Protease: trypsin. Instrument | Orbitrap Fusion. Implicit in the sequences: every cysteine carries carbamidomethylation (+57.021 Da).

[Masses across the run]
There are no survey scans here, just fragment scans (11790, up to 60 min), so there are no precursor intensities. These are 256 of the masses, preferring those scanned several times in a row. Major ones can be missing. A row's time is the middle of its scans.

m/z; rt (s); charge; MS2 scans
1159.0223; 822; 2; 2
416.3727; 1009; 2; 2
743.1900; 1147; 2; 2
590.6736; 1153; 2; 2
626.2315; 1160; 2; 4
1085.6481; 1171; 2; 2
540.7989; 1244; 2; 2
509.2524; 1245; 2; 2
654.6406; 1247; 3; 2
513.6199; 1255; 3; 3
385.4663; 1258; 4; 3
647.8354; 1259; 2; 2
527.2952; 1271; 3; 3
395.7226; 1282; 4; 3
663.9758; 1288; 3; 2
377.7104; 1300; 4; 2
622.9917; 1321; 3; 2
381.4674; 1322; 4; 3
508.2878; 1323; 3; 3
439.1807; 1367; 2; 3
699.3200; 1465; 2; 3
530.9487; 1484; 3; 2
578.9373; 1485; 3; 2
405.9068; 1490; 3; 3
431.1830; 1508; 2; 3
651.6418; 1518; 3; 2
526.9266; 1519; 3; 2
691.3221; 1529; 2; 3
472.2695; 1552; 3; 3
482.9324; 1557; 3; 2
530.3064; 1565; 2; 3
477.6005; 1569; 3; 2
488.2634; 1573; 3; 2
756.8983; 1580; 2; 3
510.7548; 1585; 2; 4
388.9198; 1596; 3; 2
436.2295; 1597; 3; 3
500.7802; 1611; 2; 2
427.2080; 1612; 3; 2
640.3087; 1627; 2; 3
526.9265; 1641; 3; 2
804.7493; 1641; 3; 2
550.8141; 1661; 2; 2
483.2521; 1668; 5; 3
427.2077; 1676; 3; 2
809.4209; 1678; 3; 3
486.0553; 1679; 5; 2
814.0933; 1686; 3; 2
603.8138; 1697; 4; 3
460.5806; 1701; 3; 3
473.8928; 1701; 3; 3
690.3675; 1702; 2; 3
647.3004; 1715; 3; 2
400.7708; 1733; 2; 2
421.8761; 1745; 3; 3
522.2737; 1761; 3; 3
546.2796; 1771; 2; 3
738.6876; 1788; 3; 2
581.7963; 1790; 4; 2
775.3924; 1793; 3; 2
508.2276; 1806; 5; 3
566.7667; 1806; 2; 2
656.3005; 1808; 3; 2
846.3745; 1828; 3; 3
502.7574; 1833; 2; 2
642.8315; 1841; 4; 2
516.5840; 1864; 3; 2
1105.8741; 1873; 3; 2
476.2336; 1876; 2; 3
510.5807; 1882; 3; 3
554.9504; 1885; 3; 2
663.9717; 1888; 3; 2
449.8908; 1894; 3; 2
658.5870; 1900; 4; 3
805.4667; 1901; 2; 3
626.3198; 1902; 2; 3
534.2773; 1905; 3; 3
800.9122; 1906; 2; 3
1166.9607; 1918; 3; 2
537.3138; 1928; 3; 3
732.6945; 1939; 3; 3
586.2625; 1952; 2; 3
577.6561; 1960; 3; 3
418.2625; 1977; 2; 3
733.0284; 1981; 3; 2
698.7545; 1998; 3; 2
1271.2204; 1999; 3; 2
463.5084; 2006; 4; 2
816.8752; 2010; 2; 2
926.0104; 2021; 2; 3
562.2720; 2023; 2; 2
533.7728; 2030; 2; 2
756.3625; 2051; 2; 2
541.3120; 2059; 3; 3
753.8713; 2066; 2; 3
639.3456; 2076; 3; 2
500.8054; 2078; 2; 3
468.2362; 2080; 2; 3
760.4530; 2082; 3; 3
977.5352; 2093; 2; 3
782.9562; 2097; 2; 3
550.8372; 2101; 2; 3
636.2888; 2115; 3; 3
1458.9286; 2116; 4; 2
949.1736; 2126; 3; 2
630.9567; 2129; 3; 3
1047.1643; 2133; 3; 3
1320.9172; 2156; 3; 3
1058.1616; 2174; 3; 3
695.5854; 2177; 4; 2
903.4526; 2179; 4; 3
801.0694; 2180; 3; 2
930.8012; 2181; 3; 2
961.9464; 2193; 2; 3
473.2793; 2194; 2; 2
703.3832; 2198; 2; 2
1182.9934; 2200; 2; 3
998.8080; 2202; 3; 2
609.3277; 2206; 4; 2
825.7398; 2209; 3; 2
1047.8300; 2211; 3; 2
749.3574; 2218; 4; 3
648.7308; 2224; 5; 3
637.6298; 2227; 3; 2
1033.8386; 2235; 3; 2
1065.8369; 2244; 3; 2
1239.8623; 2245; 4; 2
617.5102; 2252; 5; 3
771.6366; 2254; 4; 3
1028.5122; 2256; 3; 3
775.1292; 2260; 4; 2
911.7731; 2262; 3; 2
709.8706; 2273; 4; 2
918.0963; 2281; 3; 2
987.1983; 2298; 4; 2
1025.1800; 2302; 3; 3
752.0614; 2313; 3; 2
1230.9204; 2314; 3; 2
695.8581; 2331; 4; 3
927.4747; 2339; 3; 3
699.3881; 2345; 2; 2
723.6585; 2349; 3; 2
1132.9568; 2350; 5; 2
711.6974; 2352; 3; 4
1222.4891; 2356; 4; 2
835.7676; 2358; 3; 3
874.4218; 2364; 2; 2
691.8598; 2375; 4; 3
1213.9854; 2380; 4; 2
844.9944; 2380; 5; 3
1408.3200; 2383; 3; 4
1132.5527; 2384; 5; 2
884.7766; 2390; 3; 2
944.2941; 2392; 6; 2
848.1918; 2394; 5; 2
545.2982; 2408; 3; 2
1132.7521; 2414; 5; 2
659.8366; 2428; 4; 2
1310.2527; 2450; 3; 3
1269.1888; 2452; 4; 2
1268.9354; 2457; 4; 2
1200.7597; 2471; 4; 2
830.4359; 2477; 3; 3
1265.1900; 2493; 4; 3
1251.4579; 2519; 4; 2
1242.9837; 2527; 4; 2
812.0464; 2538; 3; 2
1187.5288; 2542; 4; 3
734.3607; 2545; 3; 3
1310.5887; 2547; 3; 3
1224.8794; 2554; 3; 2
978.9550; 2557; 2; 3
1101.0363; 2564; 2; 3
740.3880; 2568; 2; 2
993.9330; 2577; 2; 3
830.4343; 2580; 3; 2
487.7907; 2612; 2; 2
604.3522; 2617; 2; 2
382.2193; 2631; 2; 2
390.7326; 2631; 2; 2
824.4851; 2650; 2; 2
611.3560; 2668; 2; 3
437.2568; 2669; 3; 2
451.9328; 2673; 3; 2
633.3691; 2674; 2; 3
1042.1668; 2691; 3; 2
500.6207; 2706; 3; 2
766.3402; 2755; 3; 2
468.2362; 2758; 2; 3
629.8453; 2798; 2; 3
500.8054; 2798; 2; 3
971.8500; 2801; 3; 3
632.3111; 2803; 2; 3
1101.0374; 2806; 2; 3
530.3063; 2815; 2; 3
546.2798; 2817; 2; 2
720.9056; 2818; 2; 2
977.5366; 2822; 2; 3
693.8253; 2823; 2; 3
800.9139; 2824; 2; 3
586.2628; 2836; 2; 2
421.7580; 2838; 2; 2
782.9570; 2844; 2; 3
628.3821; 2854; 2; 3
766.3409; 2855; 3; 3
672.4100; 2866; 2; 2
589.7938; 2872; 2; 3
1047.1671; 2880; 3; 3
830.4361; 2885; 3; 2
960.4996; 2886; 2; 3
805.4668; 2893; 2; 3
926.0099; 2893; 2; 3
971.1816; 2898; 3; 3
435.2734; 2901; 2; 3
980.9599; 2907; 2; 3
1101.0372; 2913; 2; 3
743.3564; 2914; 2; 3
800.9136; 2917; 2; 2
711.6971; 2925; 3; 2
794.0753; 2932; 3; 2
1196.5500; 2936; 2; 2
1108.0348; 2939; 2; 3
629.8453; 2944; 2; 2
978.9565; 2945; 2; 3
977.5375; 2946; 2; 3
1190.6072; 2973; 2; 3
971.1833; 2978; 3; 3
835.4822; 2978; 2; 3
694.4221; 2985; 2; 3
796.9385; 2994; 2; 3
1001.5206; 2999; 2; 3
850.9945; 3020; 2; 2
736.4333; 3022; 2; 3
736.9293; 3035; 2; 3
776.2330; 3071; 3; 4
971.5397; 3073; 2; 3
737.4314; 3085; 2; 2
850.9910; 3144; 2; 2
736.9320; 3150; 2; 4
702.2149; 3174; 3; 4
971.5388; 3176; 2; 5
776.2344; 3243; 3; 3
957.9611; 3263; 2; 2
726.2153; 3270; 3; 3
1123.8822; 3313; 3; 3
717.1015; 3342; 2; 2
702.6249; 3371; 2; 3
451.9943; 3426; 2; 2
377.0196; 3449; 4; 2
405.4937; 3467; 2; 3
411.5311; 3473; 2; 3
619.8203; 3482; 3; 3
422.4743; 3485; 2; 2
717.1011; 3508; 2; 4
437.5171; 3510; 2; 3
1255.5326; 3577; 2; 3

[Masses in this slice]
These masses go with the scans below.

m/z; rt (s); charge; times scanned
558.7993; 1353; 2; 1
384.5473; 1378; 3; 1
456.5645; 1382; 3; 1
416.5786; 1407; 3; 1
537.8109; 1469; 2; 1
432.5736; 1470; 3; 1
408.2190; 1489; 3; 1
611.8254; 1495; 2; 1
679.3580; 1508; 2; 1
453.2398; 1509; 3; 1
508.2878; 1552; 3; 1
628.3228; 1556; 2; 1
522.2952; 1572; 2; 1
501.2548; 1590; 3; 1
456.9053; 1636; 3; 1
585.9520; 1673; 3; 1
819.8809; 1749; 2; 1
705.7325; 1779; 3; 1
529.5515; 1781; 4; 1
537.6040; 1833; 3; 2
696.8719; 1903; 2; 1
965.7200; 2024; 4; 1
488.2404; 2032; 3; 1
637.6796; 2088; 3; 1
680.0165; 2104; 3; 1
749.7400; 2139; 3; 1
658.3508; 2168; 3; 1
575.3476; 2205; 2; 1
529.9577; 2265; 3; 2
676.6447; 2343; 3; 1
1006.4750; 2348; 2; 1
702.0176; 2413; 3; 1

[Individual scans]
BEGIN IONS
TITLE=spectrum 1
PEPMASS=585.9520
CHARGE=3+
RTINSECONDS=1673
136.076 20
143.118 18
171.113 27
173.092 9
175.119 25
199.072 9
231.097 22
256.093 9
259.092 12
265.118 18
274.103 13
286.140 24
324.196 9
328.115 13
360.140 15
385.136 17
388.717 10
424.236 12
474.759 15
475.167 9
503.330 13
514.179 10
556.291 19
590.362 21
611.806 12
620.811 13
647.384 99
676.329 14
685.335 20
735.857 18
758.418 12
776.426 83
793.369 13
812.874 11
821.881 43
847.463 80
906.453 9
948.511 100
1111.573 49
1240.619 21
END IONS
Leading candidate: LGDTEEYTAEGSSIKR
Assignment confidence: very high
Annotation: 136.076 is immonium Y | 143.118 is a2 | 171.113 is b2 | 173.092 is internal-TA | 175.119 is y1 | 231.097 is internal-TE | 256.093 is internal-GDT-H2O | 259.092 is internal-EE | 265.118 is internal-YT | 274.103 is internal-GDT | 286.140 is b3 | 324.196 is y6^2+ | 360.140 is internal-TEE | 388.717 is y7^2+ | 424.236 is y8^2+ | 474.759 is y9^2+ | 475.167 is internal-DTEE | 503.330 is y4 | 556.291 is y10^2+ | 590.362 is y5 | 611.806 is y11-H2O^2+ | 620.811 is y11^2+ | 647.384 is y6 | 676.329 is y12-H2O^2+ | 685.335 is y12^2+ | 735.857 is y13^2+ | 758.418 is y7-H2O | 776.426 is y7 | 793.369 is y14^2+ | 812.874 is y15-H2O^2+ | 821.881 is y15^2+ | 847.463 is y8 | 948.511 is y9 | 1111.573 is y10 | 1240.619 is y11

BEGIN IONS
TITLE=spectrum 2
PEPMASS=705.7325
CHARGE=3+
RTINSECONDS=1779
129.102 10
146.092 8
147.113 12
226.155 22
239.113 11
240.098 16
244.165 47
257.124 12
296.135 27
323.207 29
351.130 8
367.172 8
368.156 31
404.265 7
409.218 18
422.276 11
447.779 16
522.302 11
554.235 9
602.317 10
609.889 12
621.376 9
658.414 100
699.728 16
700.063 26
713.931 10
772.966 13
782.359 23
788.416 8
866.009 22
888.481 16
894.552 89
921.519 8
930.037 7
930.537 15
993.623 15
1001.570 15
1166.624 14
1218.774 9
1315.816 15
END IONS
Leading candidate: QQQWTQPPKVPQGRPIVK
Assignment confidence: high
Annotation: 129.102 is y1-H2O | 147.113 is y1 | 226.155 is internal-PK | 239.113 is b2-H2O | 240.098 is b2-NH3 | 257.124 is b2 | 323.207 is internal-PPK | 367.172 is b3-H2O | 368.156 is b3-NH3 | 422.276 is internal-PPKV | 447.779 is y8^2+ | 554.235 is b4-NH3 | 602.317 is b10-H2O^2+ | 609.889 is y11^2+ | 658.414 is y12^2+ | 699.728 is p-H2O^3+ | 700.063 is p-NH3^3+ | 713.931 is y13-NH3^2+ | 772.966 is y14^2+ | 782.359 is b6-H2O | 866.009 is y15^2+ | 894.552 is y8 | 921.519 is y16-NH3^2+ | 930.037 is y16^2+ | 930.537 is y16^2+ isotope | 993.623 is y9 | 1218.774 is y11 | 1315.816 is y12

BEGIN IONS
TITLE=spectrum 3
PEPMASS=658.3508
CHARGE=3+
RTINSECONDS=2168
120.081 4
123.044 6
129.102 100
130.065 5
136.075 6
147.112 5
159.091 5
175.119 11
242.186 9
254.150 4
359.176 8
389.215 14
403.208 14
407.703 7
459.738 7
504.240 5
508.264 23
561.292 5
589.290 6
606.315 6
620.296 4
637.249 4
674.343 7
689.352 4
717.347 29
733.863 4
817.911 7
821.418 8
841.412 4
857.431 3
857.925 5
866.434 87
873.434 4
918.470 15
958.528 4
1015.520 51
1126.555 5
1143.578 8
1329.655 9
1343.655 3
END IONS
Leading candidate: IKPPAHWQPPFAVDVDR
Assignment confidence: very high
Annotation: 120.081 is immonium F | 159.091 is immonium W | 175.119 is y1 | 242.186 is b2 | 389.215 is y3 | 403.208 is internal-PPAH | 459.738 is y8^2+ | 504.240 is y4 | 508.264 is y9^2+ | 589.290 is internal-PPAHW | 620.296 is internal-PAHWQ | 674.343 is y6 | 717.347 is internal-PPAHWQ | 733.863 is y12^2+ | 817.911 is y14^2+ | 821.418 is y7 | 857.431 is y15-H2O^2+ | 857.925 is y15-NH3^2+ | 866.434 is y15^2+ | 918.470 is y8 | 958.528 is b8 | 1015.520 is y9 | 1126.555 is y10-NH3 | 1143.578 is y10 | 1329.655 is y11

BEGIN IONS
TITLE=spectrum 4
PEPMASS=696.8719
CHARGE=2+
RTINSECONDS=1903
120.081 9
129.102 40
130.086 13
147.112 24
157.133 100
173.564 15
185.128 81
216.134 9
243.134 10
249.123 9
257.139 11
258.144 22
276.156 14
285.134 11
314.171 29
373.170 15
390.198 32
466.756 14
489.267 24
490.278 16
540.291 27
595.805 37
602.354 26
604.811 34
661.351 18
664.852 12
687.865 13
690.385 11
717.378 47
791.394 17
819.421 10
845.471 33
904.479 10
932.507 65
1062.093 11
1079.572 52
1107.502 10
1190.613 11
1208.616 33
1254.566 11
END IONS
Leading candidate: ALEFSKDIVNEK
Assignment confidence: very high
Annotation: 120.081 is immonium F | 129.102 is y1-H2O | 130.086 is y1-NH3 | 147.112 is y1 | 157.133 is a2 | 185.128 is b2 | 216.134 is internal-SK | 243.134 is internal-LE | 258.144 is y2-H2O | 276.156 is y2 | 314.171 is b3 | 373.170 is y3-NH3 | 390.198 is y3 | 466.756 is y8^2+ | 489.267 is y4 | 540.291 is y9^2+ | 595.805 is y10-H2O^2+ | 602.354 is y5 | 604.811 is y10^2+ | 661.351 is y11^2+ | 687.865 is p-H2O^2+ | 717.378 is y6 | 791.394 is b7 | 845.471 is y7 | 904.479 is b8 | 932.507 is y8 | 1079.572 is y9 | 1190.613 is y10-H2O | 1208.616 is y10

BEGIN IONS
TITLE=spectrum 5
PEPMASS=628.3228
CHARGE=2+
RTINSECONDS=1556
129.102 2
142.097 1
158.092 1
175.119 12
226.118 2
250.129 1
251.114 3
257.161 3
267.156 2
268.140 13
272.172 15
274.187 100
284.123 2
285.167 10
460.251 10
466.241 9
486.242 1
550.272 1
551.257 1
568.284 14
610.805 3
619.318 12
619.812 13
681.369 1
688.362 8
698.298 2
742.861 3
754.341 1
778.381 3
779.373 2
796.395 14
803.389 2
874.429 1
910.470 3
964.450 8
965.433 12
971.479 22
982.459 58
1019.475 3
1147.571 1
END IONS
Leading candidate: QRPADIDADVR
Assignment confidence: very high
Annotation: 158.092 is y1-NH3 | 175.119 is y1 | 257.161 is y2-NH3 | 267.156 is b2-H2O | 268.140 is b2-NH3 | 274.187 is y2 | 284.123 is internal-PAD | 285.167 is b2 | 460.251 is y4 | 486.242 is y9^2+ | 550.272 is b5-H2O | 551.257 is b5-NH3 | 568.284 is b5 | 619.318 is p-H2O^2+ | 619.812 is p-NH3^2+ | 681.369 is b6 | 688.362 is y6 | 778.381 is b7-H2O | 779.373 is b7-NH3 | 796.395 is b7 | 803.389 is y7 | 874.429 is y8 | 964.450 is b9-H2O | 965.433 is b9-NH3 | 971.479 is y9 | 982.459 is b9

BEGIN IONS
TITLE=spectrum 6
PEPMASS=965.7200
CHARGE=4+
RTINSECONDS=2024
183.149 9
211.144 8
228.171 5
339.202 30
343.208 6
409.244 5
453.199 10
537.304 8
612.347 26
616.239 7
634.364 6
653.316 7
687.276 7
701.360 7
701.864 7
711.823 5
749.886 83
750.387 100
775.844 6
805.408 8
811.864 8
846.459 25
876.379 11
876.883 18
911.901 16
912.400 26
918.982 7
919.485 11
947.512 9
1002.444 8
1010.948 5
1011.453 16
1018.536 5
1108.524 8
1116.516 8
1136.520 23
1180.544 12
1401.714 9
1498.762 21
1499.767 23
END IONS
Leading candidate: SNPQHRESWPGM(+15.99)GSGEAPTPLQPPEEVTPHPATPAR via the M+1 peak
Assignment confidence: low
Also possible: SNPQHRESWP(+15.99)GMGSGEAPTPLQPPEEVTPHPATPAR via the M+1 peak [very low]
Annotation, assuming the first: 339.202 is internal-PLQ | 343.208 is y3 | 409.244 is internal-PTPL | 453.199 is internal-PPEE | 537.304 is internal-PTPLQ | 612.347 is y6 | 653.316 is internal-PPEEVT | 701.360 is y13^2+ | 701.864 is y13^2+ isotope | 749.886 is y14^2+ | 750.387 is y14^2+ isotope | 805.408 is y15-NH3^2+ | 846.459 is y8 | 918.982 is y17^2+ | 919.485 is y17^2+ isotope | 947.512 is y9 | 1401.714 is y13 | 1498.762 is y14 | 1499.767 is y14 isotope

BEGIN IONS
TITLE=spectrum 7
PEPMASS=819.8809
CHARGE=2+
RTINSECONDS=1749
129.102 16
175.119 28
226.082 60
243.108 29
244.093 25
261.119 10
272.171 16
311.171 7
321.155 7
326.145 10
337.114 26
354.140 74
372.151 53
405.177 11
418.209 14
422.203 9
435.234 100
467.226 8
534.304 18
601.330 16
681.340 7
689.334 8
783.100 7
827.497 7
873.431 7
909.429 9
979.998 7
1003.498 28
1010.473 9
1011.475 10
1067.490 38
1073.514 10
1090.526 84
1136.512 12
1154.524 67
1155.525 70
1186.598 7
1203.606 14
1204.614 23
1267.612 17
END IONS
Leading candidate: ENQISGTNNM(+15.99)VPYR
Assignment confidence: very high
Annotation: 175.119 is y1 | 226.082 is b2-H2O | 243.108 is internal-NQ | 244.093 is b2 | 321.155 is y2-NH3 | 354.140 is b3-H2O | 372.151 is b3 | 418.209 is y3-NH3 | 435.234 is y3 | 467.226 is b4-H2O | 534.304 is y4 | 681.340 is y5 | 689.334 is y12-H2O^2+ | 909.429 is y7 | 1003.498 is y9-CH4SO | 1010.473 is y8 | 1011.475 is y8 isotope | 1067.490 is y9 | 1090.526 is y10-CH4SO | 1136.512 is y10-H2O | 1154.524 is y10 | 1155.525 is y10 isotope | 1203.606 is y11-CH4SO | 1267.612 is y11

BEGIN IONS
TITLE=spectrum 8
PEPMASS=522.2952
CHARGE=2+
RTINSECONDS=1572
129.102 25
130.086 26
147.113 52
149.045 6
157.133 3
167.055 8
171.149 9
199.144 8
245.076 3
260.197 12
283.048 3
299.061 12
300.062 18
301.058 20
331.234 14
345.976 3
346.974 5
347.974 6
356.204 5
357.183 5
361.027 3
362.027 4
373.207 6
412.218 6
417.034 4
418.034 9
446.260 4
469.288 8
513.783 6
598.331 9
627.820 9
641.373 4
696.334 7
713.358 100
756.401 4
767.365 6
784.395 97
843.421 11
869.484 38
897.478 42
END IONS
Leading candidate: RAQLEDAIK
Assignment confidence: very high
Annotation: 129.102 is y1-H2O | 130.086 is y1-NH3 | 147.113 is y1 | 245.076 is internal-ED | 260.197 is y2 | 331.234 is y3 | 356.204 is b3 | 357.183 is b6^2+ | 446.260 is y4 | 469.288 is b4 | 513.783 is p-NH3^2+ | 598.331 is b5 | 696.334 is b6-NH3 | 713.358 is b6 | 756.401 is a7 | 767.365 is b7-NH3 | 784.395 is b7 | 869.484 is a8 | 897.478 is b8

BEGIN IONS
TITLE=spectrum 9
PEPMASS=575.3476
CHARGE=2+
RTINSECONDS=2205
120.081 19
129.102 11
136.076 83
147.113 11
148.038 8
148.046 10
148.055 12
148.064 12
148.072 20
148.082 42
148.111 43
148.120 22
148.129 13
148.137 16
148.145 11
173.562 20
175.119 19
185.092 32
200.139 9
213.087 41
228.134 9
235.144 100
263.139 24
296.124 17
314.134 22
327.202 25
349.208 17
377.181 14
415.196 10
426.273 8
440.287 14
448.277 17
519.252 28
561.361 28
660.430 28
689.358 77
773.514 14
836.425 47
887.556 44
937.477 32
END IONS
Leading candidate: YVNLVIVTTK
Assignment confidence: very high
Annotation: 129.102 is y1-H2O | 136.076 is immonium Y | 147.113 is y1 | 235.144 is a2 | 263.139 is b2 | 327.202 is internal-VNL | 349.208 is y3 | 377.181 is b3 | 426.273 is internal-VNLV | 440.287 is internal-NLVI | 448.277 is y4 | 561.361 is y5 | 660.430 is y6 | 773.514 is y7 | 887.556 is y8

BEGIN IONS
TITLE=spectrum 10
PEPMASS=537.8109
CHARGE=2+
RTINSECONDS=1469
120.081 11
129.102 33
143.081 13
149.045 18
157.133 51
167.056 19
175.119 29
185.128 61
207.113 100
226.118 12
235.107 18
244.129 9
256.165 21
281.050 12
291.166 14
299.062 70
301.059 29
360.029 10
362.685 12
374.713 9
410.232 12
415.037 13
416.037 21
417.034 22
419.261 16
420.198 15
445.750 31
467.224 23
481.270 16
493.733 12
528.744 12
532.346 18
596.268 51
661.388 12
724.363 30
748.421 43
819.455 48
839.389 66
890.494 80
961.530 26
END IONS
Leading candidate: LAAASELKGSK
Assignment confidence: very high
Annotation: 129.102 is y1-H2O | 143.081 is internal-AA | 157.133 is a2 | 185.128 is b2 | 256.165 is b3 | 291.166 is y3 | 374.713 is y7^2+ | 410.232 is y8^2+ | 419.261 is y4 | 445.750 is y9^2+ | 481.270 is y10^2+ | 532.346 is y5 | 661.388 is y6 | 748.421 is y7 | 819.455 is y8 | 890.494 is y9 | 961.530 is y10

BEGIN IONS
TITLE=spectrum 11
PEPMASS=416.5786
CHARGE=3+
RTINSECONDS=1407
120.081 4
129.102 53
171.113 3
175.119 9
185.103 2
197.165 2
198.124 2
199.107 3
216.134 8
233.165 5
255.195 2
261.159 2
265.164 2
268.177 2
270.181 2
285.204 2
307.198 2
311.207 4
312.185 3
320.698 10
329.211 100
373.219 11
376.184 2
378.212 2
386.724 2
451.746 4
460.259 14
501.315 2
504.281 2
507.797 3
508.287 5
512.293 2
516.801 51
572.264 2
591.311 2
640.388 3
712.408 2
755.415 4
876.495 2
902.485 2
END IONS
Leading candidate: SKLFDKRPTR
Assignment confidence: very high
Annotation: 120.081 is immonium F | 175.119 is y1 | 198.124 is b2-H2O | 199.107 is b2-NH3 | 216.134 is b2 | 233.165 is internal-LF-CO | 261.159 is internal-LF | 265.164 is y4^2+ | 285.204 is internal-KR | 311.207 is b3-H2O | 320.698 is y5-NH3^2+ | 329.211 is y5^2+ | 373.219 is y3 | 376.184 is internal-LFD | 378.212 is y6-NH3^2+ | 386.724 is y6^2+ | 451.746 is y7-NH3^2+ | 460.259 is y7^2+ | 504.281 is internal-KLFD | 507.797 is y8-H2O^2+ | 508.287 is y8-NH3^2+ | 512.293 is y4-NH3 | 516.801 is y8^2+ | 591.311 is b5 | 640.388 is y5-NH3 | 755.415 is y6-NH3 | 902.485 is y7-NH3

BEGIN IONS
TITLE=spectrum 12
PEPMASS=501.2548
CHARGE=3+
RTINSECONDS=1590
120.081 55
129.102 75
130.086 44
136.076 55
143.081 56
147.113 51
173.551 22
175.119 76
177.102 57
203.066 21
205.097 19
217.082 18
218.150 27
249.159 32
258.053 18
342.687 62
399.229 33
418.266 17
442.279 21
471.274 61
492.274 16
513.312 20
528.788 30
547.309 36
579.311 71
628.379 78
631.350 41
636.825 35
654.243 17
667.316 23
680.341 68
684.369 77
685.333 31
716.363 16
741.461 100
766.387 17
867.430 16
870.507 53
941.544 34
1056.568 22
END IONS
Leading candidate: AASDTDAELKPVER
Assignment confidence: very high
Annotation: 143.081 is b2 | 175.119 is y1 | 203.066 is internal-SD | 217.082 is internal-DT | 471.274 is y8^2+ | 528.788 is y9^2+ | 579.311 is y10^2+ | 628.379 is y5 | 636.825 is y11^2+ | 680.341 is y12^2+ | 741.461 is y6 | 870.507 is y7 | 941.544 is y8 | 1056.568 is y9

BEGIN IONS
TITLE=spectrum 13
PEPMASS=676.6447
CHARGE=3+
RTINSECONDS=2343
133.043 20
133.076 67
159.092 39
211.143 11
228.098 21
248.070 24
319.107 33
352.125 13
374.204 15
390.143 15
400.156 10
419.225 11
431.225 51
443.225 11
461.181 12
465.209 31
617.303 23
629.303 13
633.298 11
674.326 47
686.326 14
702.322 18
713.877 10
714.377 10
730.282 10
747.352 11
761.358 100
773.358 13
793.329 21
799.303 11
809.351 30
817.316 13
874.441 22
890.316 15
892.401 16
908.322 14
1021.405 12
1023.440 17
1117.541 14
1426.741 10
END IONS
Leading candidate: unknown

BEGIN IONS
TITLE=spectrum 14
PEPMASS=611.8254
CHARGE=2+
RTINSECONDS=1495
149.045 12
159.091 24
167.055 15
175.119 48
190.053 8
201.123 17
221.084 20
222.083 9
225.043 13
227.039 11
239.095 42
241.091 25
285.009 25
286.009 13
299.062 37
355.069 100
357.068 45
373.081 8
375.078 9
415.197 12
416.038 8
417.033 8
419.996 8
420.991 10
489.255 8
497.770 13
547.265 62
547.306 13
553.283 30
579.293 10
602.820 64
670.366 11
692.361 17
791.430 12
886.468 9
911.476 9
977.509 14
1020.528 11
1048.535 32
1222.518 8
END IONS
Leading candidate: EVWVRPSGHR
Assignment confidence: very high
Annotation: 159.091 is immonium W | 175.119 is y1 | 201.123 is a2 | 415.197 is b3 | 489.255 is y8-NH3^2+ | 497.770 is y8^2+ | 547.306 is y9^2+ | 553.283 is y5 | 602.820 is p-H2O^2+ | 670.366 is b5 | 692.361 is y6-NH3 | 791.430 is y7-NH3 | 911.476 is b8 | 977.509 is y8-NH3 | 1048.535 is b9

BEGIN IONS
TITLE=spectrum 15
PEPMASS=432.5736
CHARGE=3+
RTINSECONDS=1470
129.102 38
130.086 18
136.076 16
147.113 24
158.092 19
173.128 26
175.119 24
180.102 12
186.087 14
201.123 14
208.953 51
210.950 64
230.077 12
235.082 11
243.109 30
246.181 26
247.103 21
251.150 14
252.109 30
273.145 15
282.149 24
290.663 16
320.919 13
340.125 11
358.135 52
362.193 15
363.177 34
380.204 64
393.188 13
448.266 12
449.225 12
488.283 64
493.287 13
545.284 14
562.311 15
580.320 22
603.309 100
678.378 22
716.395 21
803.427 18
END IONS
Leading candidate: KNHLSIDGGQVK
Assignment confidence: very high
Annotation: 129.102 is y1-H2O | 130.086 is y1-NH3 | 147.113 is y1 | 158.092 is internal-GQ-CO | 173.128 is internal-LS-CO | 186.087 is internal-GQ | 201.123 is internal-LS | 230.077 is internal-DGG | 243.109 is internal-GGQ | 246.181 is y2 | 251.150 is internal-HL | 252.109 is internal-NH | 282.149 is b5-NH3^2+ | 290.663 is b5^2+ | 358.135 is internal-DGGQ | 362.193 is b3-H2O | 363.177 is b3-NH3 | 380.204 is b3 | 488.283 is y5 | 493.287 is b4 | 562.311 is b5-H2O | 580.320 is b5 | 603.309 is y6 | 716.395 is y7 | 803.427 is y8

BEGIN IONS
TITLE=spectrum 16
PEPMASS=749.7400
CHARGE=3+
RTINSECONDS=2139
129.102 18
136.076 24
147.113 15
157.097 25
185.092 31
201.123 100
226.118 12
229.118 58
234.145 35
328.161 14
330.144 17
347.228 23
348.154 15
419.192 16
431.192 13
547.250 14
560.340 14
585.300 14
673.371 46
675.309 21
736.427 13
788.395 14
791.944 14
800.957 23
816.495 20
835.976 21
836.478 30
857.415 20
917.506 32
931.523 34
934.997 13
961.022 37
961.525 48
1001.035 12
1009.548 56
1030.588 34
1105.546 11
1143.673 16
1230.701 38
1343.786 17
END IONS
Leading candidate: VEPSYAQQLSIVDKQNVLSK via the M+1 peak
Assignment confidence: very high
Annotation: 129.102 is y1-H2O | 136.076 is immonium Y | 147.113 is y1 | 157.097 is internal-PS-CO | 185.092 is internal-PS | 201.123 is a2 | 229.118 is b2 | 234.145 is y2 | 328.161 is internal-AQQ | 330.144 is internal-PSY-H2O | 347.228 is y3 | 348.154 is internal-PSY | 419.192 is internal-PSYA | 547.250 is internal-PSYAQ | 560.340 is y5 | 673.371 is y18^3+ | 675.309 is internal-PSYAQQ | 736.427 is y13^2+ | 791.944 is y14-NH3^2+ | 816.495 is y7 | 835.976 is y15^2+ | 836.478 is y15^2+ isotope | 917.506 is y16^2+ | 931.523 is y8 | 961.022 is y17^2+ | 961.525 is y17^2+ isotope | 1001.035 is y18-NH3^2+ | 1009.548 is y18^2+ | 1030.588 is y9 | 1143.673 is y10 | 1230.701 is y11 | 1343.786 is y12

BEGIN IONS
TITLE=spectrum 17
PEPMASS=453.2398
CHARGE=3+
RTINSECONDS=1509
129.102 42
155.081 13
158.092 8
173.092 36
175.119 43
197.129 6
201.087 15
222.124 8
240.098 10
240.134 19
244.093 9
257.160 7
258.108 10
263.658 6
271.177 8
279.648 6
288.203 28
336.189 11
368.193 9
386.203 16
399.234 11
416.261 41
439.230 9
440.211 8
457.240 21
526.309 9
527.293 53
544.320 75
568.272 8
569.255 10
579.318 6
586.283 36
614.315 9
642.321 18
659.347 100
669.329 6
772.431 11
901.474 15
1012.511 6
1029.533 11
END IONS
Leading candidate: AEKQEIDQQLR
Assignment confidence: very high
Annotation: 158.092 is y1-NH3 | 173.092 is a2 | 175.119 is y1 | 201.087 is b2 | 240.098 is internal-QE-H2O | 244.093 is internal-DQ | 257.160 is internal-KQ | 258.108 is internal-QE | 271.177 is y2-NH3 | 288.203 is y2 | 368.193 is internal-EKQ-H2O | 386.203 is internal-EKQ | 399.234 is y3-NH3 | 416.261 is y3 | 439.230 is b4-H2O | 440.211 is b4-NH3 | 457.240 is b4 | 526.309 is y4-H2O | 527.293 is y4-NH3 | 544.320 is y4 | 568.272 is b5-H2O | 569.255 is b5-NH3 | 579.318 is y9^2+ | 586.283 is b5 | 642.321 is y5-NH3 | 659.347 is y5 | 772.431 is y6 | 901.474 is y7 | 1012.511 is y8-NH3 | 1029.533 is y8

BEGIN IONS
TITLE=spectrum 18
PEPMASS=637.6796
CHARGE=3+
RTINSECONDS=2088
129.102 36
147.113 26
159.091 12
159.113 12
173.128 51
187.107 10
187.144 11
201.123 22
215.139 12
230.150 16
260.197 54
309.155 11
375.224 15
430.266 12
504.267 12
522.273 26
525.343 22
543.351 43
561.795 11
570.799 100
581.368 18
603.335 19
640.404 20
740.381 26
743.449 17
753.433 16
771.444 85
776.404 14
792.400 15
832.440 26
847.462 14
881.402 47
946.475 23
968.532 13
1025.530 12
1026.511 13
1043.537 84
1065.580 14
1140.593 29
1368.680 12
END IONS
Leading candidate: SLTKLPMPPNTQVEDLK
Assignment confidence: very high
Annotation: 129.102 is y1-H2O | 147.113 is y1 | 173.128 is a2 | 187.144 is internal-LT-CO | 201.123 is b2 | 215.139 is internal-LT | 230.150 is internal-TK | 260.197 is y2 | 309.155 is internal-PPN | 375.224 is y3 | 430.266 is b4 | 504.267 is y4 | 522.273 is y9^2+ | 525.343 is b5-H2O | 543.351 is b5 | 561.795 is y10-H2O^2+ | 570.799 is y10^2+ | 603.335 is y5 | 640.404 is b6 | 743.449 is a7 | 753.433 is b7-H2O | 771.444 is b7 | 832.440 is y7 | 1025.530 is y9-H2O | 1026.511 is y9-NH3 | 1043.537 is y9 | 1140.593 is y10 | 1368.680 is y12

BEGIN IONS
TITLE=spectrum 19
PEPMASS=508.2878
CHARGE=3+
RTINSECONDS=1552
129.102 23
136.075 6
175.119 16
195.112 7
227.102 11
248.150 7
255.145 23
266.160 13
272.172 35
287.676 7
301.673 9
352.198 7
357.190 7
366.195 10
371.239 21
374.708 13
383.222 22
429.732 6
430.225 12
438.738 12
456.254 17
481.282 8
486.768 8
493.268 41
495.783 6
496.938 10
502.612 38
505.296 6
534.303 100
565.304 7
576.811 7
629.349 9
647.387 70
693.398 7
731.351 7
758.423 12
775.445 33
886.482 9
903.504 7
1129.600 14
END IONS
Leading candidate: HKKPEQQLYVPR
Assignment confidence: very high
Annotation: 136.075 is immonium Y | 175.119 is y1 | 227.102 is internal-PE | 248.150 is b2-H2O | 255.145 is y2-NH3 | 266.160 is b2 | 272.172 is y2 | 301.673 is b5-H2O^2+ | 366.195 is b6-NH3^2+ | 371.239 is y3 | 374.708 is b6^2+ | 429.732 is b7-H2O^2+ | 430.225 is b7-NH3^2+ | 438.738 is b7^2+ | 486.768 is b8-NH3^2+ | 502.612 is p-NH3^3+ | 534.303 is y4 | 565.304 is y9^2+ | 576.811 is b9^2+ | 629.349 is y10^2+ | 647.387 is y5 | 693.398 is y11^2+ | 758.423 is y6-NH3 | 775.445 is y6 | 886.482 is y7-NH3 | 903.504 is y7 | 1129.600 is y9

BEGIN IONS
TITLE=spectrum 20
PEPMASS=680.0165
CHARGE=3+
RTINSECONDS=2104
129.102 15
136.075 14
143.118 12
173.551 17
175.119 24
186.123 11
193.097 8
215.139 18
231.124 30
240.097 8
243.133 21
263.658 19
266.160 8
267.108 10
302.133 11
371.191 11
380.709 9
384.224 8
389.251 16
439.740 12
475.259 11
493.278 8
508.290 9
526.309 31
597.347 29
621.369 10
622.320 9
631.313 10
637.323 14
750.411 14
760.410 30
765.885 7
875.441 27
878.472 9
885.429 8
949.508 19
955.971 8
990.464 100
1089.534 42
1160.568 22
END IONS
Leading candidate: KHEILEQAVDDYAHTIR
Assignment confidence: very high
Annotation: 136.075 is immonium Y | 175.119 is y1 | 186.123 is y3-H2O^2+ | 215.139 is internal-TI | 243.133 is internal-EI | 263.658 is y4^2+ | 266.160 is b2 | 267.108 is internal-HE | 371.191 is internal-LEQ | 380.709 is y6^2+ | 389.251 is y3 | 439.740 is b7^2+ | 475.259 is b8^2+ | 493.278 is internal-HEIL | 508.290 is b4 | 526.309 is y4 | 597.347 is y5 | 621.369 is b5 | 631.313 is b11-NH3^2+ | 637.323 is y16^3+ | 750.411 is b6 | 760.410 is y6 | 765.885 is y13^2+ | 875.441 is y7 | 878.472 is b7 | 949.508 is b8 | 990.464 is y8 | 1089.534 is y9 | 1160.568 is y10

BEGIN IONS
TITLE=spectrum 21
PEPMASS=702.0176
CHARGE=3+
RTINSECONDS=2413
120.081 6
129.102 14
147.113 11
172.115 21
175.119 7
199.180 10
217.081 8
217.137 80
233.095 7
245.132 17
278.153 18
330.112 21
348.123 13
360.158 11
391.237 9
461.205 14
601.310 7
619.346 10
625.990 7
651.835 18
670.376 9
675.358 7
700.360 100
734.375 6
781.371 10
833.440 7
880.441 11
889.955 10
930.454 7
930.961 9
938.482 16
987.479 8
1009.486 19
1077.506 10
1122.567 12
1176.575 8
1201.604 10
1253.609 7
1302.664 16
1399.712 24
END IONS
Leading candidate: MLDTMLPPKDIDDVEIMK
Assignment confidence: very high
Annotation: 129.102 is y1-H2O | 147.113 is y1 | 217.081 is internal-DT | 217.137 is a2 | 233.095 is internal-TM | 245.132 is b2 | 278.153 is y2 | 330.112 is internal-DTM-H2O | 348.123 is internal-DTM | 360.158 is b3 | 391.237 is y3 | 461.205 is b4 | 619.346 is y5 | 651.835 is y11^2+ | 700.360 is y12^2+ | 734.375 is y6 | 930.454 is y16^2+ | 930.961 is y16^2+ isotope | 1077.506 is y9 | 1302.664 is y11 | 1399.712 is y12

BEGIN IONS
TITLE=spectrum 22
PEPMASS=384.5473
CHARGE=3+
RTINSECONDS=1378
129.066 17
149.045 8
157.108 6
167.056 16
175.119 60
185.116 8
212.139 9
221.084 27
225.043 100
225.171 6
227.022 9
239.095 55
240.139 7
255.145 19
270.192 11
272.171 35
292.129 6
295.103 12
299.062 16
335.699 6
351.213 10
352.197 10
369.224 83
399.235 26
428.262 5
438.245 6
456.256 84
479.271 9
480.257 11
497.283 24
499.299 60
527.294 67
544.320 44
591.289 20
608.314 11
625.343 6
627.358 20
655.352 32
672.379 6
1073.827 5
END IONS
Leading candidate: RLEGAQQPPR
Assignment confidence: very high
Annotation: 129.066 is internal-GA | 157.108 is y1-H2O | 175.119 is y1 | 185.116 is y3^2+ | 255.145 is y2-NH3 | 270.192 is b2 | 272.171 is y2 | 351.213 is y3-H2O | 352.197 is y3-NH3 | 369.224 is y3 | 399.235 is b3 | 428.262 is a4 | 438.245 is b4-H2O | 456.256 is b4 | 479.271 is y4-H2O | 480.257 is y4-NH3 | 497.283 is y4 | 499.299 is a5 | 527.294 is b5 | 608.314 is y5-NH3 | 625.343 is y5 | 627.358 is a6 | 655.352 is b6

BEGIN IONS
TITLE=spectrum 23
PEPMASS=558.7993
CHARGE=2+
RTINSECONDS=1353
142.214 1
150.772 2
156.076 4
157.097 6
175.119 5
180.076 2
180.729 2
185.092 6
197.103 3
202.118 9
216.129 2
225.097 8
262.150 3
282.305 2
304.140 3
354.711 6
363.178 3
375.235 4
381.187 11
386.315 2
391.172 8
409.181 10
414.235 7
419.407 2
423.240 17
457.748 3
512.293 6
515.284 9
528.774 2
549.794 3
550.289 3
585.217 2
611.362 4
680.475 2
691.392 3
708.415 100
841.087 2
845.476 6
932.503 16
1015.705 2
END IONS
Leading candidate: SPSHPVHLSR
Assignment confidence: very high
Annotation: 157.097 is a2 | 175.119 is y1 | 185.092 is b2 | 197.103 is internal-SH-CO | 225.097 is internal-SH | 262.150 is y2 | 354.711 is y6^2+ | 375.235 is y3 | 381.187 is a4 | 391.172 is b4-H2O | 409.181 is b4 | 414.235 is y7-H2O^2+ | 423.240 is y7^2+ | 457.748 is y8-H2O^2+ | 512.293 is y4 | 515.284 is y9^2+ | 549.794 is p-H2O^2+ | 550.289 is p-NH3^2+ | 611.362 is y5 | 691.392 is y6-NH3 | 708.415 is y6 | 845.476 is y7 | 932.503 is y8

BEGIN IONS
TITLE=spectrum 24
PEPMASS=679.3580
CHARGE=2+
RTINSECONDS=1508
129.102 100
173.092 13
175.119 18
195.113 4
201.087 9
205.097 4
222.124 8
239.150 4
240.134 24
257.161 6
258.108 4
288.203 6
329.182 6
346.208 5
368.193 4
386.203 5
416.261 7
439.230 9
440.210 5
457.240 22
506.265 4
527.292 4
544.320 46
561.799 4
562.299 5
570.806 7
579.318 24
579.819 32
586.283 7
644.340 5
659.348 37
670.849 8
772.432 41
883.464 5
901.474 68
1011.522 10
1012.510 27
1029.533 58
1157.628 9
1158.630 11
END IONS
Same neutral mass as scan 17, in a different charge state and at about the same time. Shared peaks include that scan's y2, y3, y4, y5, y6, y7, y8 and y9^2+.
Leading candidate: AEKQEIDQQLR
Assignment confidence: very high
Annotation: 173.092 is a2 | 175.119 is y1 | 201.087 is b2 | 257.161 is internal-KQ | 258.108 is internal-QE | 288.203 is y2 | 329.182 is b3 | 368.193 is internal-EKQ-H2O | 386.203 is internal-EKQ | 416.261 is y3 | 439.230 is b4-H2O | 440.210 is b4-NH3 | 457.240 is b4 | 506.265 is y8-H2O^2+ | 527.292 is y4-NH3 | 544.320 is y4 | 570.806 is y9-NH3^2+ | 579.318 is y9^2+ | 579.819 is y9^2+ isotope | 586.283 is b5 | 659.348 is y5 | 670.849 is p-NH3^2+ | 772.432 is y6 | 883.464 is y7-H2O | 901.474 is y7 | 1011.522 is y8-H2O | 1012.510 is y8-NH3 | 1029.533 is y8 | 1157.628 is y9 | 1158.630 is y9 isotope

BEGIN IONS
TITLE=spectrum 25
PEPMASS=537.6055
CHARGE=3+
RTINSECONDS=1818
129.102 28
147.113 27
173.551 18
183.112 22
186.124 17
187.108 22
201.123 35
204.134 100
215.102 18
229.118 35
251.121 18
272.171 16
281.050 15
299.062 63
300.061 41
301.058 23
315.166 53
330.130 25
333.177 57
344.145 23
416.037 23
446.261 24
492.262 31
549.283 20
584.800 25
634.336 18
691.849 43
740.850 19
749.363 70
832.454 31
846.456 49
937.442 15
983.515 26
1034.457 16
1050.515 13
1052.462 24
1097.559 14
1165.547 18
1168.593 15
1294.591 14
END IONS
Leading candidate: IDDVANHGETLIEGK
Assignment confidence: very high
Annotation: 129.102 is y1-H2O | 147.113 is y1 | 186.124 is y2-H2O | 187.108 is y2-NH3 | 201.123 is a2 | 204.134 is y2 | 215.102 is internal-DV | 229.118 is b2 | 315.166 is y3-H2O | 330.130 is internal-DDV | 333.177 is y3 | 344.145 is b3 | 446.261 is y4 | 492.262 is y9^2+ | 549.283 is y10^2+ | 584.800 is y11^2+ | 634.336 is y12^2+ | 691.849 is y13^2+ | 740.850 is y14-NH3^2+ | 749.363 is y14^2+ | 846.456 is y8 | 983.515 is y9 | 1034.457 is b10-H2O | 1052.462 is b10 | 1097.559 is y10 | 1165.547 is b11 | 1168.593 is y11

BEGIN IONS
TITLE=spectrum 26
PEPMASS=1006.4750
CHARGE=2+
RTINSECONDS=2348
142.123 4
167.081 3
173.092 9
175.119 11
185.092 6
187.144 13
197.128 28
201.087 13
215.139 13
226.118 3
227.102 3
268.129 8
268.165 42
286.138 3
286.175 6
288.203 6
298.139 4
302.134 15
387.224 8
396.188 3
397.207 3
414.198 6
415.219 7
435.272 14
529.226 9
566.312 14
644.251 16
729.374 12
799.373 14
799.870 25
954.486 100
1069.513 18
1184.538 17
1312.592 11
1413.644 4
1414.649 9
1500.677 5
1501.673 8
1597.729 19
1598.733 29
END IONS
Leading candidate: ITAEPSTQDDPQYMFLR
Assignment confidence: very high
Annotation: 167.081 is internal-PS-H2O | 173.092 is internal-TA | 175.119 is y1 | 185.092 is internal-PS | 187.144 is a2 | 197.128 is b2-H2O | 201.087 is internal-AE | 215.139 is b2 | 226.118 is internal-PQ | 227.102 is internal-EP | 268.129 is internal-PST-H2O | 268.165 is b3-H2O | 286.138 is internal-PST | 286.175 is b3 | 288.203 is y2 | 298.139 is internal-AEP | 302.134 is internal-TAE | 387.224 is a4 | 397.207 is b4-H2O | 414.198 is internal-PSTQ | 415.219 is b4 | 435.272 is y3 | 529.226 is internal-PSTQD | 566.312 is y4 | 644.251 is internal-PSTQDD | 729.374 is y5 | 799.373 is y13^2+ | 799.870 is y13^2+ isotope | 954.486 is y7 | 1069.513 is y8 | 1184.538 is y9 | 1312.592 is y10 | 1413.644 is y11 | 1500.677 is y12 | 1501.673 is y12 isotope | 1597.729 is y13 | 1598.733 is y13 isotope

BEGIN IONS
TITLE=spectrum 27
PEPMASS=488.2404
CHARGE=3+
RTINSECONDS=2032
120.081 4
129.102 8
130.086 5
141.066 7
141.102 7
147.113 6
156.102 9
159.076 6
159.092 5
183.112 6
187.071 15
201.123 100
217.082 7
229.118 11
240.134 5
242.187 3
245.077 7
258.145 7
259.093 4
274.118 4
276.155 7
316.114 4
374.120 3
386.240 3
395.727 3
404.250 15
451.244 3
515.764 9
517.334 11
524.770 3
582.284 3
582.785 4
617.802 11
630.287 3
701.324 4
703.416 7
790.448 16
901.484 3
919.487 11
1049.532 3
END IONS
Leading candidate: DIADEESWIKEK
Assignment confidence: very high
Annotation: 129.102 is y1-H2O | 130.086 is y1-NH3 | 147.113 is y1 | 159.076 is internal-AD-CO | 159.092 is immonium W | 187.071 is internal-AD | 201.123 is a2 | 217.082 is internal-ES | 229.118 is b2 | 242.187 is internal-IK | 245.077 is internal-DE | 258.145 is y2-H2O | 259.093 is internal-EE | 274.118 is internal-SW | 276.155 is y2 | 316.114 is internal-ADE | 374.120 is internal-DEE | 386.240 is y3-H2O | 395.727 is y6^2+ | 404.250 is y3 | 451.244 is y7-H2O^2+ | 515.764 is y8-H2O^2+ | 517.334 is y4 | 524.770 is y8^2+ | 582.284 is y9^2+ | 582.785 is y9^2+ isotope | 617.802 is y10^2+ | 703.416 is y5 | 790.448 is y6 | 901.484 is y7-H2O | 919.487 is y7

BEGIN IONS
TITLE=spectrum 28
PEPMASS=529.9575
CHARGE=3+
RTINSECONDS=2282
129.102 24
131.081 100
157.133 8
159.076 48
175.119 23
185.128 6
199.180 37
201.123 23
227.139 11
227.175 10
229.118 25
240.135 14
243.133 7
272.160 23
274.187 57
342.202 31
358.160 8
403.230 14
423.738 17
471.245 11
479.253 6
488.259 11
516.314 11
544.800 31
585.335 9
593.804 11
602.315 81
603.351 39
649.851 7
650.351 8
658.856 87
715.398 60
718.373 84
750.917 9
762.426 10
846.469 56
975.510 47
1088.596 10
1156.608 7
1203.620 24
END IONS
Leading candidate: SALLDLEKDSLEVR
Assignment confidence: very high
Annotation: 131.081 is a2 | 157.133 is internal-AL-CO | 159.076 is b2 | 175.119 is y1 | 185.128 is internal-AL | 199.180 is internal-LL-CO | 201.123 is internal-SL | 227.175 is internal-LL | 229.118 is internal-LD | 243.133 is internal-LE | 272.160 is b3 | 274.187 is y2 | 342.202 is internal-LLD | 358.160 is internal-DLE | 403.230 is y3 | 423.738 is y7^2+ | 471.245 is internal-LDLE | 479.253 is y8-H2O^2+ | 488.259 is y8^2+ | 516.314 is y4 | 544.800 is y9^2+ | 585.335 is y5-H2O | 593.804 is y10-NH3^2+ | 602.315 is y10^2+ | 603.351 is y5 | 649.851 is y11-H2O^2+ | 650.351 is y11-H2O^2+ isotope | 658.856 is y11^2+ | 715.398 is y12^2+ | 718.373 is y6 | 750.917 is y13^2+ | 846.469 is y7 | 975.510 is y8 | 1088.596 is y9 | 1203.620 is y10

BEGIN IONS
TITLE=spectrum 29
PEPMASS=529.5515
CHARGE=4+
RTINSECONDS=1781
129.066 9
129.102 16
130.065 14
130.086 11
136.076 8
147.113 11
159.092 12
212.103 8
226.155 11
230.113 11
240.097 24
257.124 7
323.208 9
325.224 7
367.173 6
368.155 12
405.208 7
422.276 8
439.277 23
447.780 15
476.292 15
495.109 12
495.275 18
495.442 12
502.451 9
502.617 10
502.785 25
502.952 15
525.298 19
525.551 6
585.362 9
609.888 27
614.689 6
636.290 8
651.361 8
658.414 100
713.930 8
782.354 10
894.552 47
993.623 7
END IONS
Same neutral mass as scan 2, at another charge and at about the same time. Recurring here: scan 2's b2, y1, y8, y8^2+, y9, y11^2+ and y12^2+.
Leading candidate: QQQWTQPPKVPQGRPIVK
Assignment confidence: high
Annotation: 129.102 is y1-H2O | 130.086 is y1-NH3 | 147.113 is y1 | 159.092 is immonium W | 212.103 is internal-TQ-H2O | 226.155 is internal-PK | 230.113 is internal-TQ | 240.097 is b2-NH3 | 257.124 is b2 | 323.208 is internal-PPK | 325.224 is internal-PKV | 367.173 is b3-H2O | 368.155 is b3-NH3 | 422.276 is internal-PPKV | 439.277 is y12^3+ | 447.780 is y8^2+ | 525.298 is p-NH3^4+ | 525.551 is p-NH3^4+ isotope | 609.888 is y11^2+ | 658.414 is y12^2+ | 713.930 is y13-NH3^2+ | 782.354 is b6-H2O | 894.552 is y8 | 993.623 is y9

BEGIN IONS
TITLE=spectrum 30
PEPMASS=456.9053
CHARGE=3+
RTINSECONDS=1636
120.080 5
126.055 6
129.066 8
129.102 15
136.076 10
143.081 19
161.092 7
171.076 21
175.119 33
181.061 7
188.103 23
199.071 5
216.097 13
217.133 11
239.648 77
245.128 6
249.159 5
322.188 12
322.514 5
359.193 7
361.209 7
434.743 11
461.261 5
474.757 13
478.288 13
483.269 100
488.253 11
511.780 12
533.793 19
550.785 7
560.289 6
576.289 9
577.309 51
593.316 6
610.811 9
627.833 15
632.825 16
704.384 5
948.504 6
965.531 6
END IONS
Leading candidate: NTSTPFKDFRR
Assignment confidence: very high
Annotation: 120.080 is immonium F | 175.119 is y1 | 188.103 is a2 | 199.071 is b2-NH3 | 216.097 is b2 | 217.133 is internal-PF-CO | 239.648 is y3^2+ | 245.128 is internal-PF | 361.209 is y5^2+ | 434.743 is y6^2+ | 461.261 is y3-NH3 | 474.757 is y7-NH3^2+ | 478.288 is y3 | 483.269 is y7^2+ | 488.253 is internal-PFKD | 533.793 is y8^2+ | 576.289 is y4-NH3 | 577.309 is y9^2+ | 593.316 is y4 | 627.833 is y10^2+ | 704.384 is y5-NH3 | 948.504 is y7-NH3 | 965.531 is y7

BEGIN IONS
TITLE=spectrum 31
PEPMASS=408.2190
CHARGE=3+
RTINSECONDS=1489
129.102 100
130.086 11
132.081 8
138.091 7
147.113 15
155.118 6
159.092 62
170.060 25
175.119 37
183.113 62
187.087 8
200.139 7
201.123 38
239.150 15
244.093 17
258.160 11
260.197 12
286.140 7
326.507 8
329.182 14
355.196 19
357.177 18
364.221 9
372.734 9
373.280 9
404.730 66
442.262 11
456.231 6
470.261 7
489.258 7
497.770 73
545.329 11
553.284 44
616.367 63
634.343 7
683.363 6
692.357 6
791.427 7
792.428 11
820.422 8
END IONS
The same neutral mass as scan 14, in a different charge state and at about the same time. Recurring here: scan 14's y1, y5 and y8^2+.
Leading candidate: EVWVRPSGHR
Assignment confidence: very high
Annotation: 159.092 is immonium W | 175.119 is y1 | 201.123 is a2 | 355.196 is y6^2+ | 404.730 is y7^2+ | 456.231 is y4 | 489.258 is y8-NH3^2+ | 497.770 is y8^2+ | 553.284 is y5 | 692.357 is y6-NH3 | 791.427 is y7-NH3

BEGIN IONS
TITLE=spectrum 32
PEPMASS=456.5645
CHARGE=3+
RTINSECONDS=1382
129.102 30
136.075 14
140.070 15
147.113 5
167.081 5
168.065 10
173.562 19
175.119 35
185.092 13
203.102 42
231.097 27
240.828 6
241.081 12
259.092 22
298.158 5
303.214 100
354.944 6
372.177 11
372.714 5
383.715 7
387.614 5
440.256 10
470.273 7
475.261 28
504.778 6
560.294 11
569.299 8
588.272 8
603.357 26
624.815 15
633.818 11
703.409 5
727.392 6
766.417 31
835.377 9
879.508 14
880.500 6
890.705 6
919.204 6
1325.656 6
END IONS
Leading candidate: TEEELYKGDKR
Assignment confidence: very high
Annotation: 136.075 is immonium Y | 175.119 is y1 | 203.102 is a2 | 231.097 is b2 | 241.081 is internal-EE-H2O | 259.092 is internal-EE | 303.214 is y2 | 372.177 is internal-EEL | 383.715 is y6^2+ | 440.256 is y7^2+ | 475.261 is y4 | 504.778 is y8^2+ | 560.294 is y9-H2O^2+ | 569.299 is y9^2+ | 603.357 is y5 | 624.815 is y10-H2O^2+ | 633.818 is y10^2+ | 766.417 is y6 | 879.508 is y7

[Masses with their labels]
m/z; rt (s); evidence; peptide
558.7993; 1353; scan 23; SPSHPVHLSR
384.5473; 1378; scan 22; RLEGAQQPPR
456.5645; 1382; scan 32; TEEELYKGDKR
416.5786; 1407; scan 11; SKLFDKRPTR
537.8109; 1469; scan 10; LAAASELKGSK
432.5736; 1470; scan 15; KNHLSIDGGQVK
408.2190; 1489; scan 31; EVWVRPSGHR
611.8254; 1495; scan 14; EVWVRPSGHR
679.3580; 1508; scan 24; AEKQEIDQQLR
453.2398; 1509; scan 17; AEKQEIDQQLR
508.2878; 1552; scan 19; HKKPEQQLYVPR
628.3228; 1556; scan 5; QRPADIDADVR
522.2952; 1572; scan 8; RAQLEDAIK
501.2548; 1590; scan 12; AASDTDAELKPVER
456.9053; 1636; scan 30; NTSTPFKDFRR
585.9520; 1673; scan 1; LGDTEEYTAEGSSIKR
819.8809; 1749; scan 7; ENQISGTNNM(+15.99)VPYR
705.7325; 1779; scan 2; QQQWTQPPKVPQGRPIVK
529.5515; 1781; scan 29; QQQWTQPPKVPQGRPIVK
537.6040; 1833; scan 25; IDDVANHGETLIEGK
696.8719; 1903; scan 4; ALEFSKDIVNEK
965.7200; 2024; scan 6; SNPQHRESWPGM(+15.99)GSGEAPTPLQPPEEVTPHPATPAR via the M+1 peak (only a guess)
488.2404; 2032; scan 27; DIADEESWIKEK
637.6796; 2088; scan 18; SLTKLPMPPNTQVEDLK
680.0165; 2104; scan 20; KHEILEQAVDDYAHTIR
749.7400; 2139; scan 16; VEPSYAQQLSIVDKQNVLSK via the M+1 peak
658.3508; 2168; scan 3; IKPPAHWQPPFAVDVDR
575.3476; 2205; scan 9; YVNLVIVTTK
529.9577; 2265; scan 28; SALLDLEKDSLEVR
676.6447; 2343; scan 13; no label
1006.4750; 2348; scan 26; ITAEPSTQDDPQYMFLR
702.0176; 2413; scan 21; MLDTMLPPKDIDDVEIMK